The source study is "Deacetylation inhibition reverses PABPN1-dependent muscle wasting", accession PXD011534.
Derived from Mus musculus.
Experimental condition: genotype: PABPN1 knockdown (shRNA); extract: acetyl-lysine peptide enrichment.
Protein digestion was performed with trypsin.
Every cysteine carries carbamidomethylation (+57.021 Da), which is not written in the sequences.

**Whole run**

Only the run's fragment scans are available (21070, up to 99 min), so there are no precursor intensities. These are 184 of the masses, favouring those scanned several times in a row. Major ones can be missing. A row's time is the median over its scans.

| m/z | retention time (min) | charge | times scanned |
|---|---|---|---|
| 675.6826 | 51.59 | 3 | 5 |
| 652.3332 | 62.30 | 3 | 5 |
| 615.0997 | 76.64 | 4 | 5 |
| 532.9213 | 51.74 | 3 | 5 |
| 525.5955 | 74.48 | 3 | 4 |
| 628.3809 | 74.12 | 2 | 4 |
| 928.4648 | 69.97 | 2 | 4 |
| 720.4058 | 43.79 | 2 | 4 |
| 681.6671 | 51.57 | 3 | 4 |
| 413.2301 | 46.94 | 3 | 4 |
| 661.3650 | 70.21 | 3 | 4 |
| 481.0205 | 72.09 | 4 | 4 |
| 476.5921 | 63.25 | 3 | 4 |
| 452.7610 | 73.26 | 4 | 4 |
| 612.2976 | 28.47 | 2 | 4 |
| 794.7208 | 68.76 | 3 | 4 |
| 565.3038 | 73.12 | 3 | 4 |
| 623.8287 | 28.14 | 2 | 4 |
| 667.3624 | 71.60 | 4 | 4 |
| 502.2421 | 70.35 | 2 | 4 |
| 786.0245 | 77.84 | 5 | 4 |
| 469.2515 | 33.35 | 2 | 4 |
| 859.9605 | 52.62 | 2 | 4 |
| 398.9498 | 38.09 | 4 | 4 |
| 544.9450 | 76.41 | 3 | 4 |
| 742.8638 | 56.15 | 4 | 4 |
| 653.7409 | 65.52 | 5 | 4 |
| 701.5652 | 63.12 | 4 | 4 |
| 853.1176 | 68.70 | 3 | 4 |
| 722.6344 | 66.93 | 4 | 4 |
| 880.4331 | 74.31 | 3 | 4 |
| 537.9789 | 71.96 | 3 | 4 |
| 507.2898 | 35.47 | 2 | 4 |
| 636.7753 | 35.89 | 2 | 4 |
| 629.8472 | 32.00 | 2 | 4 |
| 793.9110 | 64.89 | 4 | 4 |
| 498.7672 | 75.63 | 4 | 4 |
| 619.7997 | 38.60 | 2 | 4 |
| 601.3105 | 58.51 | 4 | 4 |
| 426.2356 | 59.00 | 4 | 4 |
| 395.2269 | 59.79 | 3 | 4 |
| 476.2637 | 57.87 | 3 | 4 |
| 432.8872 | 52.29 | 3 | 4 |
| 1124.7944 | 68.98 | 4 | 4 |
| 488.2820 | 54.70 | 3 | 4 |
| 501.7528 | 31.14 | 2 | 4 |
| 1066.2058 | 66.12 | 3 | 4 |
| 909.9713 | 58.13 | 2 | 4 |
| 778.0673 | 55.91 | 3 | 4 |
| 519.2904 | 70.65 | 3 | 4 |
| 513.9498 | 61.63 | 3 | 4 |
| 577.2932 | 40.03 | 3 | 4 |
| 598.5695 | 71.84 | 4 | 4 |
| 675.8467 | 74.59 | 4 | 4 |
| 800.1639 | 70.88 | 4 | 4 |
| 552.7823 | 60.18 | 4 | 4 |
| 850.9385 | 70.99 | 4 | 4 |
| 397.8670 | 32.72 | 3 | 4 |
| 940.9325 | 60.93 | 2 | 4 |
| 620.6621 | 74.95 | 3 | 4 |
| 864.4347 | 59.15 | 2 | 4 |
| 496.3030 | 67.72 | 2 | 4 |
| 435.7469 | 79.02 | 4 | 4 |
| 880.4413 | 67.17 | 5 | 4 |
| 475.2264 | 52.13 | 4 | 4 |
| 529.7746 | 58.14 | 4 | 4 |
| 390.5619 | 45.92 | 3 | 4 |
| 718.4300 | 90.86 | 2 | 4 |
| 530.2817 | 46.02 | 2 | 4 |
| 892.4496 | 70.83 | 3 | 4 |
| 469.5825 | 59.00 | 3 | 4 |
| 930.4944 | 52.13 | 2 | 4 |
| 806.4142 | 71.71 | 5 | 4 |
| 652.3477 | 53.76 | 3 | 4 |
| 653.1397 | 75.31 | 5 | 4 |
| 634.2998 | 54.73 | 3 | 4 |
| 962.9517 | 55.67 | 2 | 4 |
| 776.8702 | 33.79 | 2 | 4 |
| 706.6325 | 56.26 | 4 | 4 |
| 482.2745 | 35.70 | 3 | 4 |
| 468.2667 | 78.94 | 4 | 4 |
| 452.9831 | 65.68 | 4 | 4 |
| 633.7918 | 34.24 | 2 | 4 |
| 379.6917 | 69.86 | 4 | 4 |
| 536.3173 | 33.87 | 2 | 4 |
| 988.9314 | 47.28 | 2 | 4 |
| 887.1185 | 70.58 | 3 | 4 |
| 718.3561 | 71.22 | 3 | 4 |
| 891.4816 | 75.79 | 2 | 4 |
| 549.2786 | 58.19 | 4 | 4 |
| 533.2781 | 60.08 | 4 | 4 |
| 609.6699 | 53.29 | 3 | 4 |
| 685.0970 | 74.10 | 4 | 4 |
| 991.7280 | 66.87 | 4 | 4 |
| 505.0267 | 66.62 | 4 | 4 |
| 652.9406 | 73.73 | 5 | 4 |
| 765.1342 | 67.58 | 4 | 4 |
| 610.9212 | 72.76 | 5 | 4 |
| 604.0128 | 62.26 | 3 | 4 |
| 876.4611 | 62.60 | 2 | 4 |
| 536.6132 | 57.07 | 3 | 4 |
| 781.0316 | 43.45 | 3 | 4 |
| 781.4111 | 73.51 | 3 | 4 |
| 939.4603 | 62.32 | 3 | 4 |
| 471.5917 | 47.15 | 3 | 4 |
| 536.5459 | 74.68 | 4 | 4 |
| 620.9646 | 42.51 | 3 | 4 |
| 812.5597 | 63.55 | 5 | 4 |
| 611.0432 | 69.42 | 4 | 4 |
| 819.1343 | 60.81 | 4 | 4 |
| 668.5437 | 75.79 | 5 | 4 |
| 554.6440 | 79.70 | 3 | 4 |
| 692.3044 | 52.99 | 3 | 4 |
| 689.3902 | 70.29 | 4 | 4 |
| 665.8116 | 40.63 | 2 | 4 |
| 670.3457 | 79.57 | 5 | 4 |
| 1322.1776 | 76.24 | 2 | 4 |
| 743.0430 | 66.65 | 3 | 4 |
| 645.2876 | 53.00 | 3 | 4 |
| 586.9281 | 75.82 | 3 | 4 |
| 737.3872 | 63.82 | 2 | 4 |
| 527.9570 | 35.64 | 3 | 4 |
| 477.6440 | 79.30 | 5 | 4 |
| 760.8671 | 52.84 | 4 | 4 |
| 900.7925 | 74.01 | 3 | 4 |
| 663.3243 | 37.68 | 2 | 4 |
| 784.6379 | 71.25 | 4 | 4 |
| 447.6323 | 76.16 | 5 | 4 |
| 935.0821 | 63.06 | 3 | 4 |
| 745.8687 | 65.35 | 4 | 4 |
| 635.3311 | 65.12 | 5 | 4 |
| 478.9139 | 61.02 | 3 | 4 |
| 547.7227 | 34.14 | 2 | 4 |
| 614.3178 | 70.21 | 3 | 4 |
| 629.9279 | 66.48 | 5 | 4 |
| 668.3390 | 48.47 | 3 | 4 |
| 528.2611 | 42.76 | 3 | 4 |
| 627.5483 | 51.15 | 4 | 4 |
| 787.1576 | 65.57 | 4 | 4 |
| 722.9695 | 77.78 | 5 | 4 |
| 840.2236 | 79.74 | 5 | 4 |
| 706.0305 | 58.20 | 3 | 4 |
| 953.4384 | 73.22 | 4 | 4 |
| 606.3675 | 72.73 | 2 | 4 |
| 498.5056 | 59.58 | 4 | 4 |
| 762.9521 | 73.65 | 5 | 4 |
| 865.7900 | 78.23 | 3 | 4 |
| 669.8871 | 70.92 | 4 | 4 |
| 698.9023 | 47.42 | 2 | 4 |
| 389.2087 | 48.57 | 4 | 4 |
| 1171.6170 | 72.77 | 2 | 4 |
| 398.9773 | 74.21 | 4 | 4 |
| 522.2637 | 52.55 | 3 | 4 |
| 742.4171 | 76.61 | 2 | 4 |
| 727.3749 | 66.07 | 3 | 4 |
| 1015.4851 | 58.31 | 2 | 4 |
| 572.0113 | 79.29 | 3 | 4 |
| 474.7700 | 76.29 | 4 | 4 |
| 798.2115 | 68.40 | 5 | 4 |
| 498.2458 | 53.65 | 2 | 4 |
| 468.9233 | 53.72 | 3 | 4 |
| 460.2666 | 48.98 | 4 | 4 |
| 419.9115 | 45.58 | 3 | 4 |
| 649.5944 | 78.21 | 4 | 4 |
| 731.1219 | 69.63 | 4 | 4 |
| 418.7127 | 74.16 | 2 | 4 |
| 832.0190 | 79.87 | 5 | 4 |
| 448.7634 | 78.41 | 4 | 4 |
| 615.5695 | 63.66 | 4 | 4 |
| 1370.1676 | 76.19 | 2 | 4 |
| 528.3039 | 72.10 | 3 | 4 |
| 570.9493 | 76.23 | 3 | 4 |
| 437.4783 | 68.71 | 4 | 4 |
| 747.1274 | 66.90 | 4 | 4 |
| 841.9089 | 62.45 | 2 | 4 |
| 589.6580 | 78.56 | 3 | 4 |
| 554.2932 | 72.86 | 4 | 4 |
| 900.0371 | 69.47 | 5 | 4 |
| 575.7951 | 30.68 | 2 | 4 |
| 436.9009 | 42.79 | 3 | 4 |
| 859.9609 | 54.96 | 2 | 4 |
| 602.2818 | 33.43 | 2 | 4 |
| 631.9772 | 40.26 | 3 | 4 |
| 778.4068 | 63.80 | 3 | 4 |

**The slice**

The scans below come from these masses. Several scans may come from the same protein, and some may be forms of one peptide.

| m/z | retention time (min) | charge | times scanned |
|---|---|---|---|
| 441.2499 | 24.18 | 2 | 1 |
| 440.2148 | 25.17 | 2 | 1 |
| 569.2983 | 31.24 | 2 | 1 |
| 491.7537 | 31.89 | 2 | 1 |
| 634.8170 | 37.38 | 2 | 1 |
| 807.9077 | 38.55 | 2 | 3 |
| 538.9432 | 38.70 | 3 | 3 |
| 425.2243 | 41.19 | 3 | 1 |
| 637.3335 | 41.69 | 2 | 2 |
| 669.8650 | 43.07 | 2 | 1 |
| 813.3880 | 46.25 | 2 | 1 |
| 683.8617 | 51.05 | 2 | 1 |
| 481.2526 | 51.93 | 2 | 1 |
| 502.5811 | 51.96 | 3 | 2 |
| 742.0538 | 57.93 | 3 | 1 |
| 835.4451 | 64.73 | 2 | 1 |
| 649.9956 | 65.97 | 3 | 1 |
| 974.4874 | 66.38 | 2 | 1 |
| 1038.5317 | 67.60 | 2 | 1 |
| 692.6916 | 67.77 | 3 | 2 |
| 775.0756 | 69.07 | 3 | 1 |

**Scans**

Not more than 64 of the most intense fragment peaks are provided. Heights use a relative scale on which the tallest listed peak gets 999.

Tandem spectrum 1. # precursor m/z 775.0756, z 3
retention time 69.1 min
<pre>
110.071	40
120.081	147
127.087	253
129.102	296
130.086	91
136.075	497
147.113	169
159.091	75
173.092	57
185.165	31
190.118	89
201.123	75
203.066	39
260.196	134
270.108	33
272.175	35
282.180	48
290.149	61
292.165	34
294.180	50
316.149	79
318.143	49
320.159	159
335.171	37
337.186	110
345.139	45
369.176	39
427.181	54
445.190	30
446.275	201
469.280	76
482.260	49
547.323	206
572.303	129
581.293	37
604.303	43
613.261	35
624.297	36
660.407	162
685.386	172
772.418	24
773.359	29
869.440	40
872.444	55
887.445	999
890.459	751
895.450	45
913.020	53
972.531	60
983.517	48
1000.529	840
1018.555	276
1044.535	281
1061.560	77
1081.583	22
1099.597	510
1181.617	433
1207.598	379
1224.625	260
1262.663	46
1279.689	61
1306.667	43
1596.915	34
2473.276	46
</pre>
Likeliest peptide: KVTDQISDIVYK[Acetyl]DDLTWLK isolated at M+1, almost certain, 99%
Source protein: Nebulin (Neb, A0A571BF58)
Interpreted peaks: y1-H2O 129.102 | y1-NH3 130.086 | imm(Y) 136.075 | y1 147.113 | imm(W) 159.091 | internal VT 201.123 | internal SD 203.066 | y2 260.196 | internal VTD 316.149 | internal TDQ 345.139 | internal DDLT 445.190 | y3 446.275 | y4 547.323 | b5 572.303 | y5 660.407 | b6 685.386 | b7 772.418 | b8-H2O 869.440 | y7-H2O 872.444 | b8 887.445 | y7 890.459 | a9 972.531 | b9 1000.529 | b10-H2O 1081.583 | b10 1099.597 | b11 1262.663

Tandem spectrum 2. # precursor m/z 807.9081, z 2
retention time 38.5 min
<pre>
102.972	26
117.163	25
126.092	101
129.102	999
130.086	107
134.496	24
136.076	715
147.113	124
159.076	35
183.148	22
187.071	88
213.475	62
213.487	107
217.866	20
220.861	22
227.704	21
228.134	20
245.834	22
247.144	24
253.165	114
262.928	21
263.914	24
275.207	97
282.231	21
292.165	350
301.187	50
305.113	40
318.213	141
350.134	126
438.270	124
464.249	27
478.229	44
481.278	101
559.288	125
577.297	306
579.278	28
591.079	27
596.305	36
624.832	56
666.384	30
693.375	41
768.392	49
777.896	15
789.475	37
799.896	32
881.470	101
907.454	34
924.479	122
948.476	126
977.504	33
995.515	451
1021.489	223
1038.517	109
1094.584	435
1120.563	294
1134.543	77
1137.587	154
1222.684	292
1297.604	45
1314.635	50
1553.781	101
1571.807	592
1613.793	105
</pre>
Likeliest peptide: DAYKVNTNLDYK[Carbamyl]K, highly likely, 90%
Source protein: Nebulin (Neb, A0A571BF58)
Interpreted peaks: y1-H2O 129.102 | y1-NH3 130.086 | imm(Y) 136.076 | y1 147.113 | a2 159.076 | b2 187.071 | y2-NH3 301.187 | y2 318.213 | b3 350.134 | y3-NH3 464.249 | b4 478.229 | y3 481.278 | b5-H2O 559.288 | b5 577.297 | y4-NH3 579.278 | y4 596.305 | y10-NH3(2+) 624.832 | y7-NH3 907.454 | y7 924.479 | y8-NH3 1021.489 | y8 1038.517 | y9-NH3 1120.563 | b10 1134.543 | y9 1137.587 | b11 1297.604

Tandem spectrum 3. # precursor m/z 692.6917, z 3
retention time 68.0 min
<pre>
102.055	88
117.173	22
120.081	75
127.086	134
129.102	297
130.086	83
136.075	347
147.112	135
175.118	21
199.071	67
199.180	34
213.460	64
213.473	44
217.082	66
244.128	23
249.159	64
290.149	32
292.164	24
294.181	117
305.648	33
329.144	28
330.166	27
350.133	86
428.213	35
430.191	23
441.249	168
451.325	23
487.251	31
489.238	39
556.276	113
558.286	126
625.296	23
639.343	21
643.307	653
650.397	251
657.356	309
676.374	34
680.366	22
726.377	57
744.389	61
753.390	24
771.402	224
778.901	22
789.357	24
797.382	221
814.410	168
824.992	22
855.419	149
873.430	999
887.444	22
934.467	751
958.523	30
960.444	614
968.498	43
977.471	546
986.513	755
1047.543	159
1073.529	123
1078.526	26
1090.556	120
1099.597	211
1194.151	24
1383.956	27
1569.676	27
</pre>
Likeliest peptide: KTQEAVSELIYK[Carbamyl]SDFFK, highly likely, 90%
Source protein: Nebulin (Neb, A0A571BF58)
Interpreted peaks: imm(E) 102.055 | imm(F) 120.081 | y1-H2O 129.102 | y1-NH3 130.086 | imm(Y) 136.075 | y1 147.112 | internal SE-H2O 199.071 | internal SE 217.082 | b4(2+) 244.128 | y2 294.181 | internal QEA 329.144 | internal SEL 330.166 | internal SDF 350.133 | b8-H2O(2+) 428.213 | internal TQEA 430.191 | y3 441.249 | b4 487.251 | y7(2+) 489.238 | y4 556.276 | b5 558.286 | y5-H2O 625.296 | b6-H2O 639.343 | y5 643.307 | b6 657.356 | b7-H2O 726.377 | b7 744.389 | y6-NH3 797.382 | y6 814.410 | b8-H2O 855.419 | b8 873.430 | a9 958.523 | y7-NH3 960.444 | b9-H2O 968.498 | y7 977.471 | b9 986.513 | y8-NH3 1073.529 | y8 1090.556 | b10 1099.597

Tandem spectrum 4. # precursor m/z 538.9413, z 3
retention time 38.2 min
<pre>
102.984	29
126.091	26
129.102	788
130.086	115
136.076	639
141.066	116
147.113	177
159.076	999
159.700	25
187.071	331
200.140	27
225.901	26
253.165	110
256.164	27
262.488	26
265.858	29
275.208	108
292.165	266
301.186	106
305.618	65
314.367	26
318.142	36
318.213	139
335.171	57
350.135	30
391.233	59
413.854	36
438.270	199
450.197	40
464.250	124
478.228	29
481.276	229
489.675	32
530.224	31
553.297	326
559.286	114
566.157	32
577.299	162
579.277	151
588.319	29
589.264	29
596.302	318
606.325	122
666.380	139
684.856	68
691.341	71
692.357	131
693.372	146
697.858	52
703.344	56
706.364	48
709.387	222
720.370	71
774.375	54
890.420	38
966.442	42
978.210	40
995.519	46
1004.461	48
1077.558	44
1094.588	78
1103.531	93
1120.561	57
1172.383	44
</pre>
The same neutral mass as scan 2, in a different charge state and at about the same time. Recurring here: scan 2's b2, b3, b4, b5, y1, y2, y3 and y4.
Likeliest peptide: DAYKVNTNLDYK[Carbamyl]K, highly likely, 90%
Source protein: Nebulin (Neb, A0A571BF58)
Interpreted peaks: y1-H2O 129.102 | y1-NH3 130.086 | imm(Y) 136.076 | y1 147.113 | a2 159.076 | b2 187.071 | internal YK 292.165 | y2-NH3 301.186 | y2 318.213 | internal YK[Carbamyl] 335.171 | b3 350.135 | internal YKV 391.233 | internal DYK[Carbamyl] 450.197 | y3-NH3 464.250 | b4 478.228 | y3 481.276 | b5-H2O 559.286 | b5 577.299 | y4-NH3 579.277 | y4 596.302 | b6 691.341 | y5-NH3 692.357 | y11-NH3(2+) 706.364 | y5 709.387 | b7-H2O 774.375 | y9-NH3 1120.561

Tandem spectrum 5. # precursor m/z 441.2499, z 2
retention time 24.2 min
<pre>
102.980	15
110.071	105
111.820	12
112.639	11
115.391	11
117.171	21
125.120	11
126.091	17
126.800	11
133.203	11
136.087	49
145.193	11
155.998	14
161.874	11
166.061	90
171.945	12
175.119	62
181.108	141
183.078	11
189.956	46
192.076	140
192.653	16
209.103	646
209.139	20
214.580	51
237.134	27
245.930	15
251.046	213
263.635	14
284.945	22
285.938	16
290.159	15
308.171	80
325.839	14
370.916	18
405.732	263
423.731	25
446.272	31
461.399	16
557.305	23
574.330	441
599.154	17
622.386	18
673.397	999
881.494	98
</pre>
Likeliest peptide: AHVQK[Acetyl]TR, almost certain, 99%
Source protein: Nebulin (Neb, A0A571BF58)
Interpreted peaks: imm(H) 110.071 | imm(K(ac)-NH3) 126.091 | y1 175.119 | a2 181.108 | b2 209.103 | internal HV-CO 209.139 | internal HV 237.134 | b3-H2O 290.159 | b3 308.171 | y6(2+) 405.732 | y3 446.272 | y4-NH3 557.305 | y4 574.330 | y5 673.397 | precursor 881.494

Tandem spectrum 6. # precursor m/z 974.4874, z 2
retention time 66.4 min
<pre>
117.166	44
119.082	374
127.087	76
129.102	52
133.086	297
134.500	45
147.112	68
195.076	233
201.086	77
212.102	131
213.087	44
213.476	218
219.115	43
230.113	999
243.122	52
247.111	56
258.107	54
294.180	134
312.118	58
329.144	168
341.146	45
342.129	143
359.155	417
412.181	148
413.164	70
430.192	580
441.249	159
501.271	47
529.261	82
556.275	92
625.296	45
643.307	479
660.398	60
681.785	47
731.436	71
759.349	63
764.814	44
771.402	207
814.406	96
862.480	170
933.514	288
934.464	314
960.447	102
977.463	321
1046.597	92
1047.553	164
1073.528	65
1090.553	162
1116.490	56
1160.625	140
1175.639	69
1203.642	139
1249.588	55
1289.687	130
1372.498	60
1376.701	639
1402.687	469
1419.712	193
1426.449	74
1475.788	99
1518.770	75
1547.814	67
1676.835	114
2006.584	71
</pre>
Relative to scan 3, this peptide measures about 128.09 Da lighter. The peaks in common include scan 3's y1, y2, y3, y4, y5, y6, y7 and y8. Shifted by that mass: that scan's b4 to 359.155 (b3 here), b5 to 430.192 (b4 here), b6 to 529.261 (b5 here).
Likeliest peptide: TQEAVSELIYK[Carbamyl]SDFFK, highly likely, 90%
Source protein: Nebulin (Neb, A0A571BF58)
Interpreted peaks: y1-H2O 129.102 | y1 147.112 | internal EA 201.086 | b2-H2O 212.102 | b2-NH3 213.087 | b2 230.113 | internal QE 258.107 | y2 294.180 | internal QEA 329.144 | b3-H2O 341.146 | b3-NH3 342.129 | b3 359.155 | b4-H2O 412.181 | b4-NH3 413.164 | b4 430.192 | y3 441.249 | b5 529.261 | y4 556.275 | y5-H2O 625.296 | y5 643.307 | y6 814.406 | y7-NH3 960.447 | y7 977.463 | y8-NH3 1073.528 | y8 1090.553 | y9 1203.642 | y11-NH3 1402.687 | y11 1419.712 | y12 1518.770

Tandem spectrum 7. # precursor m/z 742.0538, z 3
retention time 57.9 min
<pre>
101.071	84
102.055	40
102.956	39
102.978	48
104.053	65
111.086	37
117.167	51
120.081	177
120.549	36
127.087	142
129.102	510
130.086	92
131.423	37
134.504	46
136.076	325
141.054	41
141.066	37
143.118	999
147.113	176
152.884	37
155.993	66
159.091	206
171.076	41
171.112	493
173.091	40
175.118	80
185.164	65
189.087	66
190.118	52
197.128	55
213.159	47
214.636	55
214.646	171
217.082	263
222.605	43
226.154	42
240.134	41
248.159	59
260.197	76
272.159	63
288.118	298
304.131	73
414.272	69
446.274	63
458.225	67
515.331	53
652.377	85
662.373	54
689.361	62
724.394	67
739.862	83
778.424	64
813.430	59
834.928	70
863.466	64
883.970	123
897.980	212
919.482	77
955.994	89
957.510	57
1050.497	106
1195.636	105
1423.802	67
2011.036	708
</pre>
Likeliest peptide: AVTDAVSDVK[Acetyl]YKEDLTWLK isolated at M+1, highly likely, 85%
Source protein: Nebulin (Neb, A0A571BF58)
Interpreted peaks: imm(E) 102.055 | y1-H2O 129.102 | y1-NH3 130.086 | imm(Y) 136.076 | a2 143.118 | y1 147.113 | imm(W) 159.091 | b2 171.112 | y2 260.197 | b3 272.159 | internal TDA 288.118 | y3 446.274 | b5 458.225 | y11-NH3(2+) 724.394 | y9 1195.636

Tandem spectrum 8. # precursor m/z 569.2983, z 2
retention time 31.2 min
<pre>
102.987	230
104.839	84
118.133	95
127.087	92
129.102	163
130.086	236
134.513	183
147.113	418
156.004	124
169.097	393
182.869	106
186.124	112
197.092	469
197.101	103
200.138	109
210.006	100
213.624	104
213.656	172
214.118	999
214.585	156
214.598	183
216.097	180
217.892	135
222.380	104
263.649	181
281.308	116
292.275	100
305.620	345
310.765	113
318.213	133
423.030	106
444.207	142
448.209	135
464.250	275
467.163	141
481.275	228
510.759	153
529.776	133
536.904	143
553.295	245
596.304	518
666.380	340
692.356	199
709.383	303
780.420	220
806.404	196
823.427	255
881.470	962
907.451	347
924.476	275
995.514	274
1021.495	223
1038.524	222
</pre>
Against scan 2, the neutral mass is about 477.22 Da lighter. Recurring here: that scan's y1, y2, y3, y4, y7 and y8.
Likeliest peptide: VNTNLDYK[Carbamyl]K, highly likely, 90%
Source protein: Nebulin (Neb, A0A571BF58)
Interpreted peaks: y1-H2O 129.102 | y1-NH3 130.086 | y1 147.113 | a2 186.124 | b2-NH3 197.092 | b2 214.118 | internal NT 216.097 | y2 318.213 | internal TNLD 444.207 | y3-NH3 464.250 | y3 481.275 | y8-H2O(2+) 510.759 | y4 596.304 | y5-NH3 692.356 | y5 709.383 | y6-NH3 806.404 | y6 823.427 | y7-NH3 907.451 | y7 924.476 | y8-NH3 1021.495 | y8 1038.524

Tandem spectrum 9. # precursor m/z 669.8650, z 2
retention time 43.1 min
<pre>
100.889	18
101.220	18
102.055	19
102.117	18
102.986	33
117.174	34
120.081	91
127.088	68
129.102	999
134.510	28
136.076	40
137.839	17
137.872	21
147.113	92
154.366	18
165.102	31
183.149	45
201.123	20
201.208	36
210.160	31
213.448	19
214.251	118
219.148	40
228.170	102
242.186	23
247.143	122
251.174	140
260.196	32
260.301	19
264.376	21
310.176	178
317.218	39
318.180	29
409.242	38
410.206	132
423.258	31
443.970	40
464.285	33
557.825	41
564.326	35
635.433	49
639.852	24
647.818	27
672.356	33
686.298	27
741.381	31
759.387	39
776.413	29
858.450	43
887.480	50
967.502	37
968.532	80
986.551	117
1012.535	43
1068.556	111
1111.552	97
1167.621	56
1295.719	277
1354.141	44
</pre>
Likeliest peptide: VTDDISKVK[Acetyl]YK isolated at M+1, about even, 50%
Source protein: Nebulin (Neb, A0A571BF58), if the peptide is right
Interpreted peaks: y1-H2O 129.102 | imm(Y) 136.076 | y1 147.113 | b2 201.123 | y2 310.176 | b7-H2O 741.381 | b7 759.387 | b8 858.450

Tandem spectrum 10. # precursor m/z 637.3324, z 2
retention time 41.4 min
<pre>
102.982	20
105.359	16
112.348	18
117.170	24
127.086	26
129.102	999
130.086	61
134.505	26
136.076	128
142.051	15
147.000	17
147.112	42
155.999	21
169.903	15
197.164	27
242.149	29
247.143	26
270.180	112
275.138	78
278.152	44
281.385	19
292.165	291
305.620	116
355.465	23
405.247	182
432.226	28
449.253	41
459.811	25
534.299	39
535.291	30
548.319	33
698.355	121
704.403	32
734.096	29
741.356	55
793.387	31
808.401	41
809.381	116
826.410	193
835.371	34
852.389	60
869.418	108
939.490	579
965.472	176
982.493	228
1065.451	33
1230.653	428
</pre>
Likeliest peptide: YKIQYEK[Carbamyl]MK, highly likely, 90%
Source protein: Nebulin (Neb, A0A571BF58)
Interpreted peaks: y1-H2O 129.102 | y1-NH3 130.086 | imm(Y) 136.076 | y1 147.112 | b2-NH3 275.138 | y2 278.152 | b2 292.165 | b3 405.247 | y3-NH3 432.226 | y3 449.253 | y5 741.356 | y6-NH3 852.389 | y6 869.418 | y7-NH3 965.472 | y7 982.493

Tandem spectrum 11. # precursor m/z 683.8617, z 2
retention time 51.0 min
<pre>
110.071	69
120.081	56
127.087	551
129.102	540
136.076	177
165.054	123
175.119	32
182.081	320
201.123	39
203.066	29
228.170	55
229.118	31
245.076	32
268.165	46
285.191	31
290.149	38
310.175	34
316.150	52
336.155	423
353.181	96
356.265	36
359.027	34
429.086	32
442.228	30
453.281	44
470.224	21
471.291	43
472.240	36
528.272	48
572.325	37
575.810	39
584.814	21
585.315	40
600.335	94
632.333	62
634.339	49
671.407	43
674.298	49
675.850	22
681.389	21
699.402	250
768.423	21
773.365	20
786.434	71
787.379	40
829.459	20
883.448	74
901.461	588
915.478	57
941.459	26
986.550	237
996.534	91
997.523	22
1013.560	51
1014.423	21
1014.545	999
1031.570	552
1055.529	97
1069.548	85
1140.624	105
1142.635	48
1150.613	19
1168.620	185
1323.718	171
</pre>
Likeliest peptide: no peptide assigned

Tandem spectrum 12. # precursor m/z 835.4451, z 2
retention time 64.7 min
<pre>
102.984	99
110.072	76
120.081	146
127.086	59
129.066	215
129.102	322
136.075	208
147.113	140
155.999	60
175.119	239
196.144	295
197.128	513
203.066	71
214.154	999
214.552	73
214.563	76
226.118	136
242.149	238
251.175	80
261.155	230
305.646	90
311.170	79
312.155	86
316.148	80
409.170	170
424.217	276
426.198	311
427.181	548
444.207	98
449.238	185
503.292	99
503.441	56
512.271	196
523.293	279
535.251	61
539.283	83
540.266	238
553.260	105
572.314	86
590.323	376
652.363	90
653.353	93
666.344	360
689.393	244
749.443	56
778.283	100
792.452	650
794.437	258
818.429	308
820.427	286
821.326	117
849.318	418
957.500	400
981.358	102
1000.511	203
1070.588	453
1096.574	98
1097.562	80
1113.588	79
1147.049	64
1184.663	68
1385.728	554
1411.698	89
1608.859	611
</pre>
Likeliest peptide: QISDILYK[Acetyl]LEYNK isolated at M+1, almost certain, 99%
Source protein: Nebulin (Neb, A0A571BF58)
Interpreted peaks: y1-H2O 129.102 | imm(Y) 136.075 | y1 147.113 | a2 214.154 | b2 242.149 | y2 261.155 | b3-H2O 311.170 | b3-NH3 312.155 | internal ISD 316.148 | y3 424.217 | b4-H2O 426.198 | b4-NH3 427.181 | b4 444.207 | y4-H2O 535.251 | b5-H2O 539.283 | b5-NH3 540.266 | y4 553.260 | b6-H2O 652.363 | b6-NH3 653.353 | y5 666.344

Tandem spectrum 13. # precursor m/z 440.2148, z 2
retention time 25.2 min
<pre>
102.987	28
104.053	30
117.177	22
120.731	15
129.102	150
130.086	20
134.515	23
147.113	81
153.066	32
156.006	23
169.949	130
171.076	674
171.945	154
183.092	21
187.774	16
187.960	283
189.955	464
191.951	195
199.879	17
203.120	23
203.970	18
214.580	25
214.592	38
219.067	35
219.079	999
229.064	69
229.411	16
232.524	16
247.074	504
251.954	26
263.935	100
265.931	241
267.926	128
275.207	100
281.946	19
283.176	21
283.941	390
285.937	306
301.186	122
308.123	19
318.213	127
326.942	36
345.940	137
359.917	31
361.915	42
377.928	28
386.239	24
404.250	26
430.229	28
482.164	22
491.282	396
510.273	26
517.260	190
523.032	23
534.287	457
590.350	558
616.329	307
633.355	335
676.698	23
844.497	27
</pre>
Likeliest peptide: DMVSEK[Carbamyl]K, highly likely, 85%
Source protein: Nebulin (Neb, A0A571BF58)
Interpreted peaks: imm(M) 104.053 | y1-H2O 129.102 | y1-NH3 130.086 | y1 147.113 | a2 219.079 | b2-H2O 229.064 | b2 247.074 | y2-NH3 301.186 | y2 318.213 | y3-NH3 430.229 | y4-NH3 517.260 | y4 534.287 | y5-NH3 616.329 | y5 633.355

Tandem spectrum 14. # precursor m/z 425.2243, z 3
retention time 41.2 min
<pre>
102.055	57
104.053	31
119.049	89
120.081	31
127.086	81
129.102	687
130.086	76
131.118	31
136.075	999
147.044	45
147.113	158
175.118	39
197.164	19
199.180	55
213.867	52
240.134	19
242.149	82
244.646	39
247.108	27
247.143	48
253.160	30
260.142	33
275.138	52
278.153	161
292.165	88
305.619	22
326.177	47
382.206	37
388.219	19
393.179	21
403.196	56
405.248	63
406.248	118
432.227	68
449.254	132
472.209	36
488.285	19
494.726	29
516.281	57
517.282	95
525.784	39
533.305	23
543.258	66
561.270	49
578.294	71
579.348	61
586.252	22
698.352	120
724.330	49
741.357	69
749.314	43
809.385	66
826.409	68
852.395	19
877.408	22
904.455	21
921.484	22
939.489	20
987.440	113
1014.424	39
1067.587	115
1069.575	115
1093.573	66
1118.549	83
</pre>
The same neutral mass as scan 10, in a different charge state and at about the same time. Shared peaks include scan 10's b2, b3, y1, y2, y3 and y5.
Likeliest peptide: YKIQYEK[Carbamyl]MK, highly likely, 90%
Source protein: Nebulin (Neb, A0A571BF58)
Interpreted peaks: imm(E) 102.055 | imm(M) 104.053 | y1-H2O 129.102 | y1-NH3 130.086 | imm(Y) 136.075 | y1 147.113 | internal IQ 242.149 | y2-H2O 260.142 | b2-NH3 275.138 | y2 278.153 | b2 292.165 | b3-NH3 388.219 | b3 405.248 | y3-NH3 432.227 | y3 449.254 | b4-NH3 516.281 | b4 533.305 | y4-NH3 561.270 | y4 578.294 | y5-NH3 724.330 | y5 741.357 | y6-NH3 852.395 | y8-NH3 1093.573

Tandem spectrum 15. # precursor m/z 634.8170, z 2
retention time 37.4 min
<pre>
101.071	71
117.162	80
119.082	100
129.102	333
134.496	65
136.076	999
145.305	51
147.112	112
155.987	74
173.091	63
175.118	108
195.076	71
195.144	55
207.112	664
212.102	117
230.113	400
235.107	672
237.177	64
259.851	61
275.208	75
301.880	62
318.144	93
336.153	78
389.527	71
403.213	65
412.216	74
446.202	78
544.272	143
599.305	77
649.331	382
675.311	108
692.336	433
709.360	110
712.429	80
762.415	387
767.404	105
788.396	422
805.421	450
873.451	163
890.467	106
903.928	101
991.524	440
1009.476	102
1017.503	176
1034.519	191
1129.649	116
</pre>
Likeliest peptide: YATQLMNEK[Carbamyl]K, more likely than not, 65%
Source protein: Nebulin (Neb, A0A571BF58), if the peptide is right
Interpreted peaks: imm(Q) 101.071 | y1-H2O 129.102 | imm(Y) 136.076 | y1 147.112 | internal AT 173.091 | a2 207.112 | internal TQ-H2O 212.102 | internal TQ 230.113 | b2 235.107 | b3-H2O 318.144 | b3 336.153 | y6(2+) 403.213 | b4-H2O 446.202 | y4-NH3 544.272 | y5-NH3 675.311 | y5 692.336 | y6-NH3 788.396 | y6 805.421 | y8-NH3 1017.503 | y8 1034.519

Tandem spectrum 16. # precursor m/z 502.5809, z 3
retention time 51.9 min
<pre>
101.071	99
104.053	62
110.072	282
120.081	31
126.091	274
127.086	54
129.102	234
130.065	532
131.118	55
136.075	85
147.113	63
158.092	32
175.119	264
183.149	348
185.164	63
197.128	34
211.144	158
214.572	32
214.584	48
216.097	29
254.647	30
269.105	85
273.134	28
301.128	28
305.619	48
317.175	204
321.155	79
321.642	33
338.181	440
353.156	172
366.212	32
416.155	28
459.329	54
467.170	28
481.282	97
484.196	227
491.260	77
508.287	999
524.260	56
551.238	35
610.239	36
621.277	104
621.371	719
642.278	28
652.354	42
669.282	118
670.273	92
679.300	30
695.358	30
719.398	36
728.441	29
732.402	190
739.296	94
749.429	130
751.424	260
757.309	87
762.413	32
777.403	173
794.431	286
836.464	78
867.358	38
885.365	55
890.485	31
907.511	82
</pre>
Likeliest peptide: NTHMWSQIK[Acetyl]YR, almost certain, 99%
Source protein: Nebulin (Neb, A0A571BF58)
Interpreted peaks: imm(Q) 101.071 | imm(M) 104.053 | imm(H) 110.072 | imm(K(ac)-NH3) 126.091 | imm(Y) 136.075 | y1-NH3 158.092 | y1 175.119 | b2 216.097 | y3(2+) 254.647 | internal HM 269.105 | y2-NH3 321.155 | y2 338.181 | b3 353.156 | b4-NH3 467.170 | b4 484.196 | y3-NH3 491.260 | y3 508.287 | y4 621.371 | a5 642.278 | b5 670.273 | y5-NH3 732.402 | b6-H2O 739.296 | y5 749.429 | b6 757.309 | y6 836.464 | b7-H2O 867.358 | b7 885.365

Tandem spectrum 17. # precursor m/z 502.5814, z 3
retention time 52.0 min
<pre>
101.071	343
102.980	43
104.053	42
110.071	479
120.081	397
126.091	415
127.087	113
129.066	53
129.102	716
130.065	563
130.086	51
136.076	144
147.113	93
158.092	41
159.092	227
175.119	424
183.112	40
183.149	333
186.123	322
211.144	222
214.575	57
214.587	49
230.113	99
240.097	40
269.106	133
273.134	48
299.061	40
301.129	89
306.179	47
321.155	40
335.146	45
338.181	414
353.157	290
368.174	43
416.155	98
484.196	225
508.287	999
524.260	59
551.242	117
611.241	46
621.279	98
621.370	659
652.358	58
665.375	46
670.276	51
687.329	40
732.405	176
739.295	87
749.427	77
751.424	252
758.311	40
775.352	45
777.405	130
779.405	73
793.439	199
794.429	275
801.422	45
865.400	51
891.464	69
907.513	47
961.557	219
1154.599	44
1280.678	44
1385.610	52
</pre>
The same precursor as scan 16 and at about the same time. The peaks in common include that scan's b3, b4, b5, y1, y2, y3, y4 and y5.
Likeliest peptide: NTHMWSQIK[Acetyl]YR, almost certain, 99%
Source protein: Nebulin (Neb, A0A571BF58)
Interpreted peaks: imm(Q) 101.071 | imm(M) 104.053 | imm(H) 110.071 | imm(K(ac)-NH3) 126.091 | imm(Y) 136.076 | y1-NH3 158.092 | imm(W) 159.092 | y1 175.119 | internal HM 269.106 | y2-NH3 321.155 | b3-H2O 335.146 | y2 338.181 | b3 353.157 | b4 484.196 | y3 508.287 | y4 621.370 | b5 670.276 | y5-NH3 732.405 | b6-H2O 739.295 | y5 749.427

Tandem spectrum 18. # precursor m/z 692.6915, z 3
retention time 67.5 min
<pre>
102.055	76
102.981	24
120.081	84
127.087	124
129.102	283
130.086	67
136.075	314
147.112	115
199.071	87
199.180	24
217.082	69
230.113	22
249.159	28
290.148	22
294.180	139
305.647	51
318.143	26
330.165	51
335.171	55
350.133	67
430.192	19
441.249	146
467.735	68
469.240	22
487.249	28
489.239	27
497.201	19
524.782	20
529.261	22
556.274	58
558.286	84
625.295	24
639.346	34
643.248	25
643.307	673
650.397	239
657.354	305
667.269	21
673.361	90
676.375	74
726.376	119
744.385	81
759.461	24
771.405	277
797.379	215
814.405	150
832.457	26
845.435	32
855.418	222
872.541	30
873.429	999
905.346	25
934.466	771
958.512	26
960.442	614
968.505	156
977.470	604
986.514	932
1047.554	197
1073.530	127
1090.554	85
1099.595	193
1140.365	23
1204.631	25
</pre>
The same precursor as scan 3 and at about the same time. The peaks in common include that scan's y2, y3, y4, y5, y6, y7, y7(2+) and y8.
Likeliest peptide: KTQEAVSELIYK[Carbamyl]SDFFK, highly likely, 90%
Source protein: Nebulin (Neb, A0A571BF58)
Interpreted peaks: imm(E) 102.055 | imm(F) 120.081 | y1-H2O 129.102 | y1-NH3 130.086 | imm(Y) 136.075 | y1 147.112 | internal SE-H2O 199.071 | internal SE 217.082 | internal TQ 230.113 | y2 294.180 | internal SEL 330.165 | internal YK[Carbamyl] 335.171 | internal SDF 350.133 | internal TQEA 430.192 | y3 441.249 | b4-H2O 469.240 | b4 487.249 | y7(2+) 489.239 | internal SDFF 497.201 | y4 556.274 | b5 558.286 | y5-H2O 625.295 | b6-H2O 639.346 | y5 643.307 | b6 657.354 | b7-H2O 726.376 | b7 744.385 | y6-NH3 797.379 | y6 814.405 | a8 845.435 | b8-H2O 855.418 | b8 873.429 | a9 958.512 | y7-NH3 960.442 | b9-H2O 968.505 | y7 977.470 | b9 986.514 | y8-NH3 1073.530 | y8 1090.554 | b10 1099.595

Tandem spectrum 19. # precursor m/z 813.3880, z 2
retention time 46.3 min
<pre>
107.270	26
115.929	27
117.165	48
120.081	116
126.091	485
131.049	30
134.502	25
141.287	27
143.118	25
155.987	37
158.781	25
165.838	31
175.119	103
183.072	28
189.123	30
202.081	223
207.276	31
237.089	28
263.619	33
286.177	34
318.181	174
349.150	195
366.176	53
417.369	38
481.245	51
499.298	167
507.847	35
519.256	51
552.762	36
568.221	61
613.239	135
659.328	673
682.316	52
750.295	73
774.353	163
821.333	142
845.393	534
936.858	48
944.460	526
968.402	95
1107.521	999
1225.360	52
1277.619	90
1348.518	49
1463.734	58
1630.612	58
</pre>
Likeliest peptide: SNFK[Acetyl]YVADCPINR, almost certain, 99%
Source protein: Nebulin (Neb, A0A571BF58)
Interpreted peaks: imm(F) 120.081 | imm(K(ac)-NH3) 126.091 | imm(K(ac)) 143.118 | y1 175.119 | b2 202.081 | internal FK[Acetyl] 318.181 | b3 349.150 | internal FK[Acetyl]Y 481.245 | y4 499.298 | b4 519.256 | y5 659.328 | b5 682.316 | y6 774.353 | y7 845.393 | y8 944.460 | y9 1107.521 | y10 1277.619

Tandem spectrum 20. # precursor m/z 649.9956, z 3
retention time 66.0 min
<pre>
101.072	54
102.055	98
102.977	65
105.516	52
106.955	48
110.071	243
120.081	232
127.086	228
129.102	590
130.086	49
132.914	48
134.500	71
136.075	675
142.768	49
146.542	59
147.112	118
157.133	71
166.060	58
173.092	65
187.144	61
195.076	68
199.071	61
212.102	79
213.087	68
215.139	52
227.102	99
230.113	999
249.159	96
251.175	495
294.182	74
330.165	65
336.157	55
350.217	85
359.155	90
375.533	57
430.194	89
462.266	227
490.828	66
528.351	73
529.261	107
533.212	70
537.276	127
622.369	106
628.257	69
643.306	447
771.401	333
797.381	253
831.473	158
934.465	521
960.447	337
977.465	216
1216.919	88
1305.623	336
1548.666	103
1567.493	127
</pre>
Likeliest peptide: TQEAVSELIYK[Acetyl]SDFFK isolated at M+1, highly likely, 90%
Source protein: Nebulin (Neb, A0A571BF58)
Interpreted peaks: imm(Q) 101.072 | imm(E) 102.055 | imm(F) 120.081 | y1-H2O 129.102 | y1-NH3 130.086 | imm(Y) 136.075 | y1 147.112 | b2-H2O 212.102 | b2-NH3 213.087 | b2 230.113 | y2 294.182 | internal SEL 330.165 | b3 359.155 | b4 430.194 | b5 529.261 | y5 643.306

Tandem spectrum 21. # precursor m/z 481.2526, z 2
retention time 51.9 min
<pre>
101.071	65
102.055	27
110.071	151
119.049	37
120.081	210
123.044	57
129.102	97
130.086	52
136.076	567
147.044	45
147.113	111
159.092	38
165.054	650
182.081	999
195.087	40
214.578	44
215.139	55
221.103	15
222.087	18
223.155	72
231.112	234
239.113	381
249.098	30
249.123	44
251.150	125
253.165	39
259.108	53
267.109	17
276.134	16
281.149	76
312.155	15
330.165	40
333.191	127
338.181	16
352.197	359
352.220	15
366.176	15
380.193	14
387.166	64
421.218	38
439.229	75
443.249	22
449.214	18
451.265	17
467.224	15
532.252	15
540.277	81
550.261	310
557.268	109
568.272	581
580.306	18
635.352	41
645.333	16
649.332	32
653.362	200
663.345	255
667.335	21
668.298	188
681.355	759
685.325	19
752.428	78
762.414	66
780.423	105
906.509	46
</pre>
Likeliest peptide: THLSELVY, almost certain, 99%
Source protein: Nebulin (Neb, A0A571BF58)
Interpreted peaks: imm(E) 102.055 | imm(H) 110.071 | imm(Y) 136.076 | y1 182.081 | b2-H2O 221.103 | internal HL-CO 223.155 | b2 239.113 | internal HL 251.150 | y2 281.149 | internal LSE-H2O 312.155 | internal LSE 330.165 | internal HLS 338.181 | b3 352.197 | b4-H2O 421.218 | b4 439.229 | internal LSEL 443.249 | internal HLSE 467.224 | a5 540.277 | b5-H2O 550.261 | b5 568.272 | a6 653.362 | b6-H2O 663.345 | b6 681.355 | a7 752.428 | b7-H2O 762.414 | b7 780.423

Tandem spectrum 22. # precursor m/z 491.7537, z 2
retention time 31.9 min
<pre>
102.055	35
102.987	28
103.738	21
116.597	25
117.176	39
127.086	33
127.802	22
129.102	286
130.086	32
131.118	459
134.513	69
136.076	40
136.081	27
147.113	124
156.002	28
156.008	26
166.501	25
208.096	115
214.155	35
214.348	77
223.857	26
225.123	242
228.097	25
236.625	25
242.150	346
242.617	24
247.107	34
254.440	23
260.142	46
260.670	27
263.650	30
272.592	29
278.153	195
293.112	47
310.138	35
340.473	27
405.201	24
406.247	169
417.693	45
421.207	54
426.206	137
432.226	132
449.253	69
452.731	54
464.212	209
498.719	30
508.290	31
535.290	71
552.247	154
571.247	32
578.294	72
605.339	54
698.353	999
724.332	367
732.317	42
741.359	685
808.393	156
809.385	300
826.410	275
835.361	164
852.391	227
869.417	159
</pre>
Compared with scan 10, the neutral mass is about 291.16 Da lighter. Recurring here: that scan's y1, y2, y3, y5 and y6.
Likeliest peptide: IQYEK[Carbamyl]MK, highly likely, 90%
Source protein: Nebulin (Neb, A0A571BF58)
Interpreted peaks: imm(E) 102.055 | y1-H2O 129.102 | y1-NH3 130.086 | imm(Y) 136.076 | y1 147.113 | a2 214.155 | b2-NH3 225.123 | b2 242.150 | y2-H2O 260.142 | y2 278.153 | y6-H2O(2+) 426.206 | y3-NH3 432.226 | y3 449.253 | internal YEK[Carbamyl] 464.212 | y4 578.294 | y5-NH3 724.332 | y5 741.359 | y6-NH3 852.391 | y6 869.417

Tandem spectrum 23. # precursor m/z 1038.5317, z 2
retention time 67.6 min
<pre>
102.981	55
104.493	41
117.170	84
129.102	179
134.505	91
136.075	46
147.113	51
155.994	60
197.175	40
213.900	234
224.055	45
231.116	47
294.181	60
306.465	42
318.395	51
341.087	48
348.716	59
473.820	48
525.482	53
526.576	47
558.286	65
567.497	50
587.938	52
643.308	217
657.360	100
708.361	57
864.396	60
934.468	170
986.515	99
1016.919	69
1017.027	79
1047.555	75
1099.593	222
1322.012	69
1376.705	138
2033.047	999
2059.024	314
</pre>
Likeliest peptide: KTQEAVSELIYK[Acetyl]SDFFK isolated at M+1, more likely than not, 70%; K[Acetyl]TQEAVSELIYKSDFFK isolated at M+1, less likely, 20%
The site of the modification is ambiguous.
Source protein: Nebulin (Neb, A0A571BF58)
Interpreted peaks, assuming the first: y1-H2O 129.102 | imm(Y) 136.075 | y1 147.113 | y2 294.181 | b5 558.286 | y5 643.308 | b6 657.360 | b9 986.515 | b10 1099.593

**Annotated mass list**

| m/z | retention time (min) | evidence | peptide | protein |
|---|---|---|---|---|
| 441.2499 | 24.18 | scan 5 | AHVQK[Acetyl]TR | Neb |
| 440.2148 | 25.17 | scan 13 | DMVSEK[Carbamyl]K | Neb |
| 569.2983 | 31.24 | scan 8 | VNTNLDYK[Carbamyl]K | Neb |
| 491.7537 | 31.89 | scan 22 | IQYEK[Carbamyl]MK | Neb |
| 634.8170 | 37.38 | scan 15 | YATQLMNEK[Carbamyl]K (uncertain) | Neb, if the peptide is right |
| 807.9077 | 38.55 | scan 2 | DAYKVNTNLDYK[Carbamyl]K | Neb |
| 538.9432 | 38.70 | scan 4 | DAYKVNTNLDYK[Carbamyl]K | Neb |
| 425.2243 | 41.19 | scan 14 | YKIQYEK[Carbamyl]MK | Neb |
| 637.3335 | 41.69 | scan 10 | YKIQYEK[Carbamyl]MK | Neb |
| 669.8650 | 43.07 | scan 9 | VTDDISKVK[Acetyl]YK isolated at M+1 (only a guess) | Neb, if the peptide is right |
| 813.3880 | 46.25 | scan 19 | SNFK[Acetyl]YVADCPINR | Neb |
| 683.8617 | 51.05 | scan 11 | unknown | - |
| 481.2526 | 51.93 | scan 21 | THLSELVY | Neb |
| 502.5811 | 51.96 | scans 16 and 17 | NTHMWSQIK[Acetyl]YR | Neb |
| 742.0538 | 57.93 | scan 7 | AVTDAVSDVK[Acetyl]YKEDLTWLK isolated at M+1 | Neb |
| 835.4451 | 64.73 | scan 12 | QISDILYK[Acetyl]LEYNK isolated at M+1 | Neb |
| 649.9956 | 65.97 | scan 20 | TQEAVSELIYK[Acetyl]SDFFK isolated at M+1 | Neb |
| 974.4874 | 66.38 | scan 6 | TQEAVSELIYK[Carbamyl]SDFFK | Neb |
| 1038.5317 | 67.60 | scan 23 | KTQEAVSELIYK[Acetyl]SDFFK isolated at M+1 (site uncertain) | Neb |
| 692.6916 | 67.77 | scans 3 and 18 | KTQEAVSELIYK[Carbamyl]SDFFK | Neb |
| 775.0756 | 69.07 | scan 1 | KVTDQISDIVYK[Acetyl]DDLTWLK isolated at M+1 | Neb |

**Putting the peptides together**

- Scans 1, 2, 3, 4, 5, 6, 7, 8, 10, 12, 13, 14, 16, 17, 18, 19, 20, 21, 22 and 23: 14 peptides of Nebulin (Neb, A0A571BF58). These scans cover residues 5558-5576, 5605-5611, 5770-5786, 5878-5885, 5948-5963, 6050-6068, 6104-6116, 6191-6201, 6229-6241 and 6296-6308 of its 7523 residues. Scans 9 and 15 may belong here too.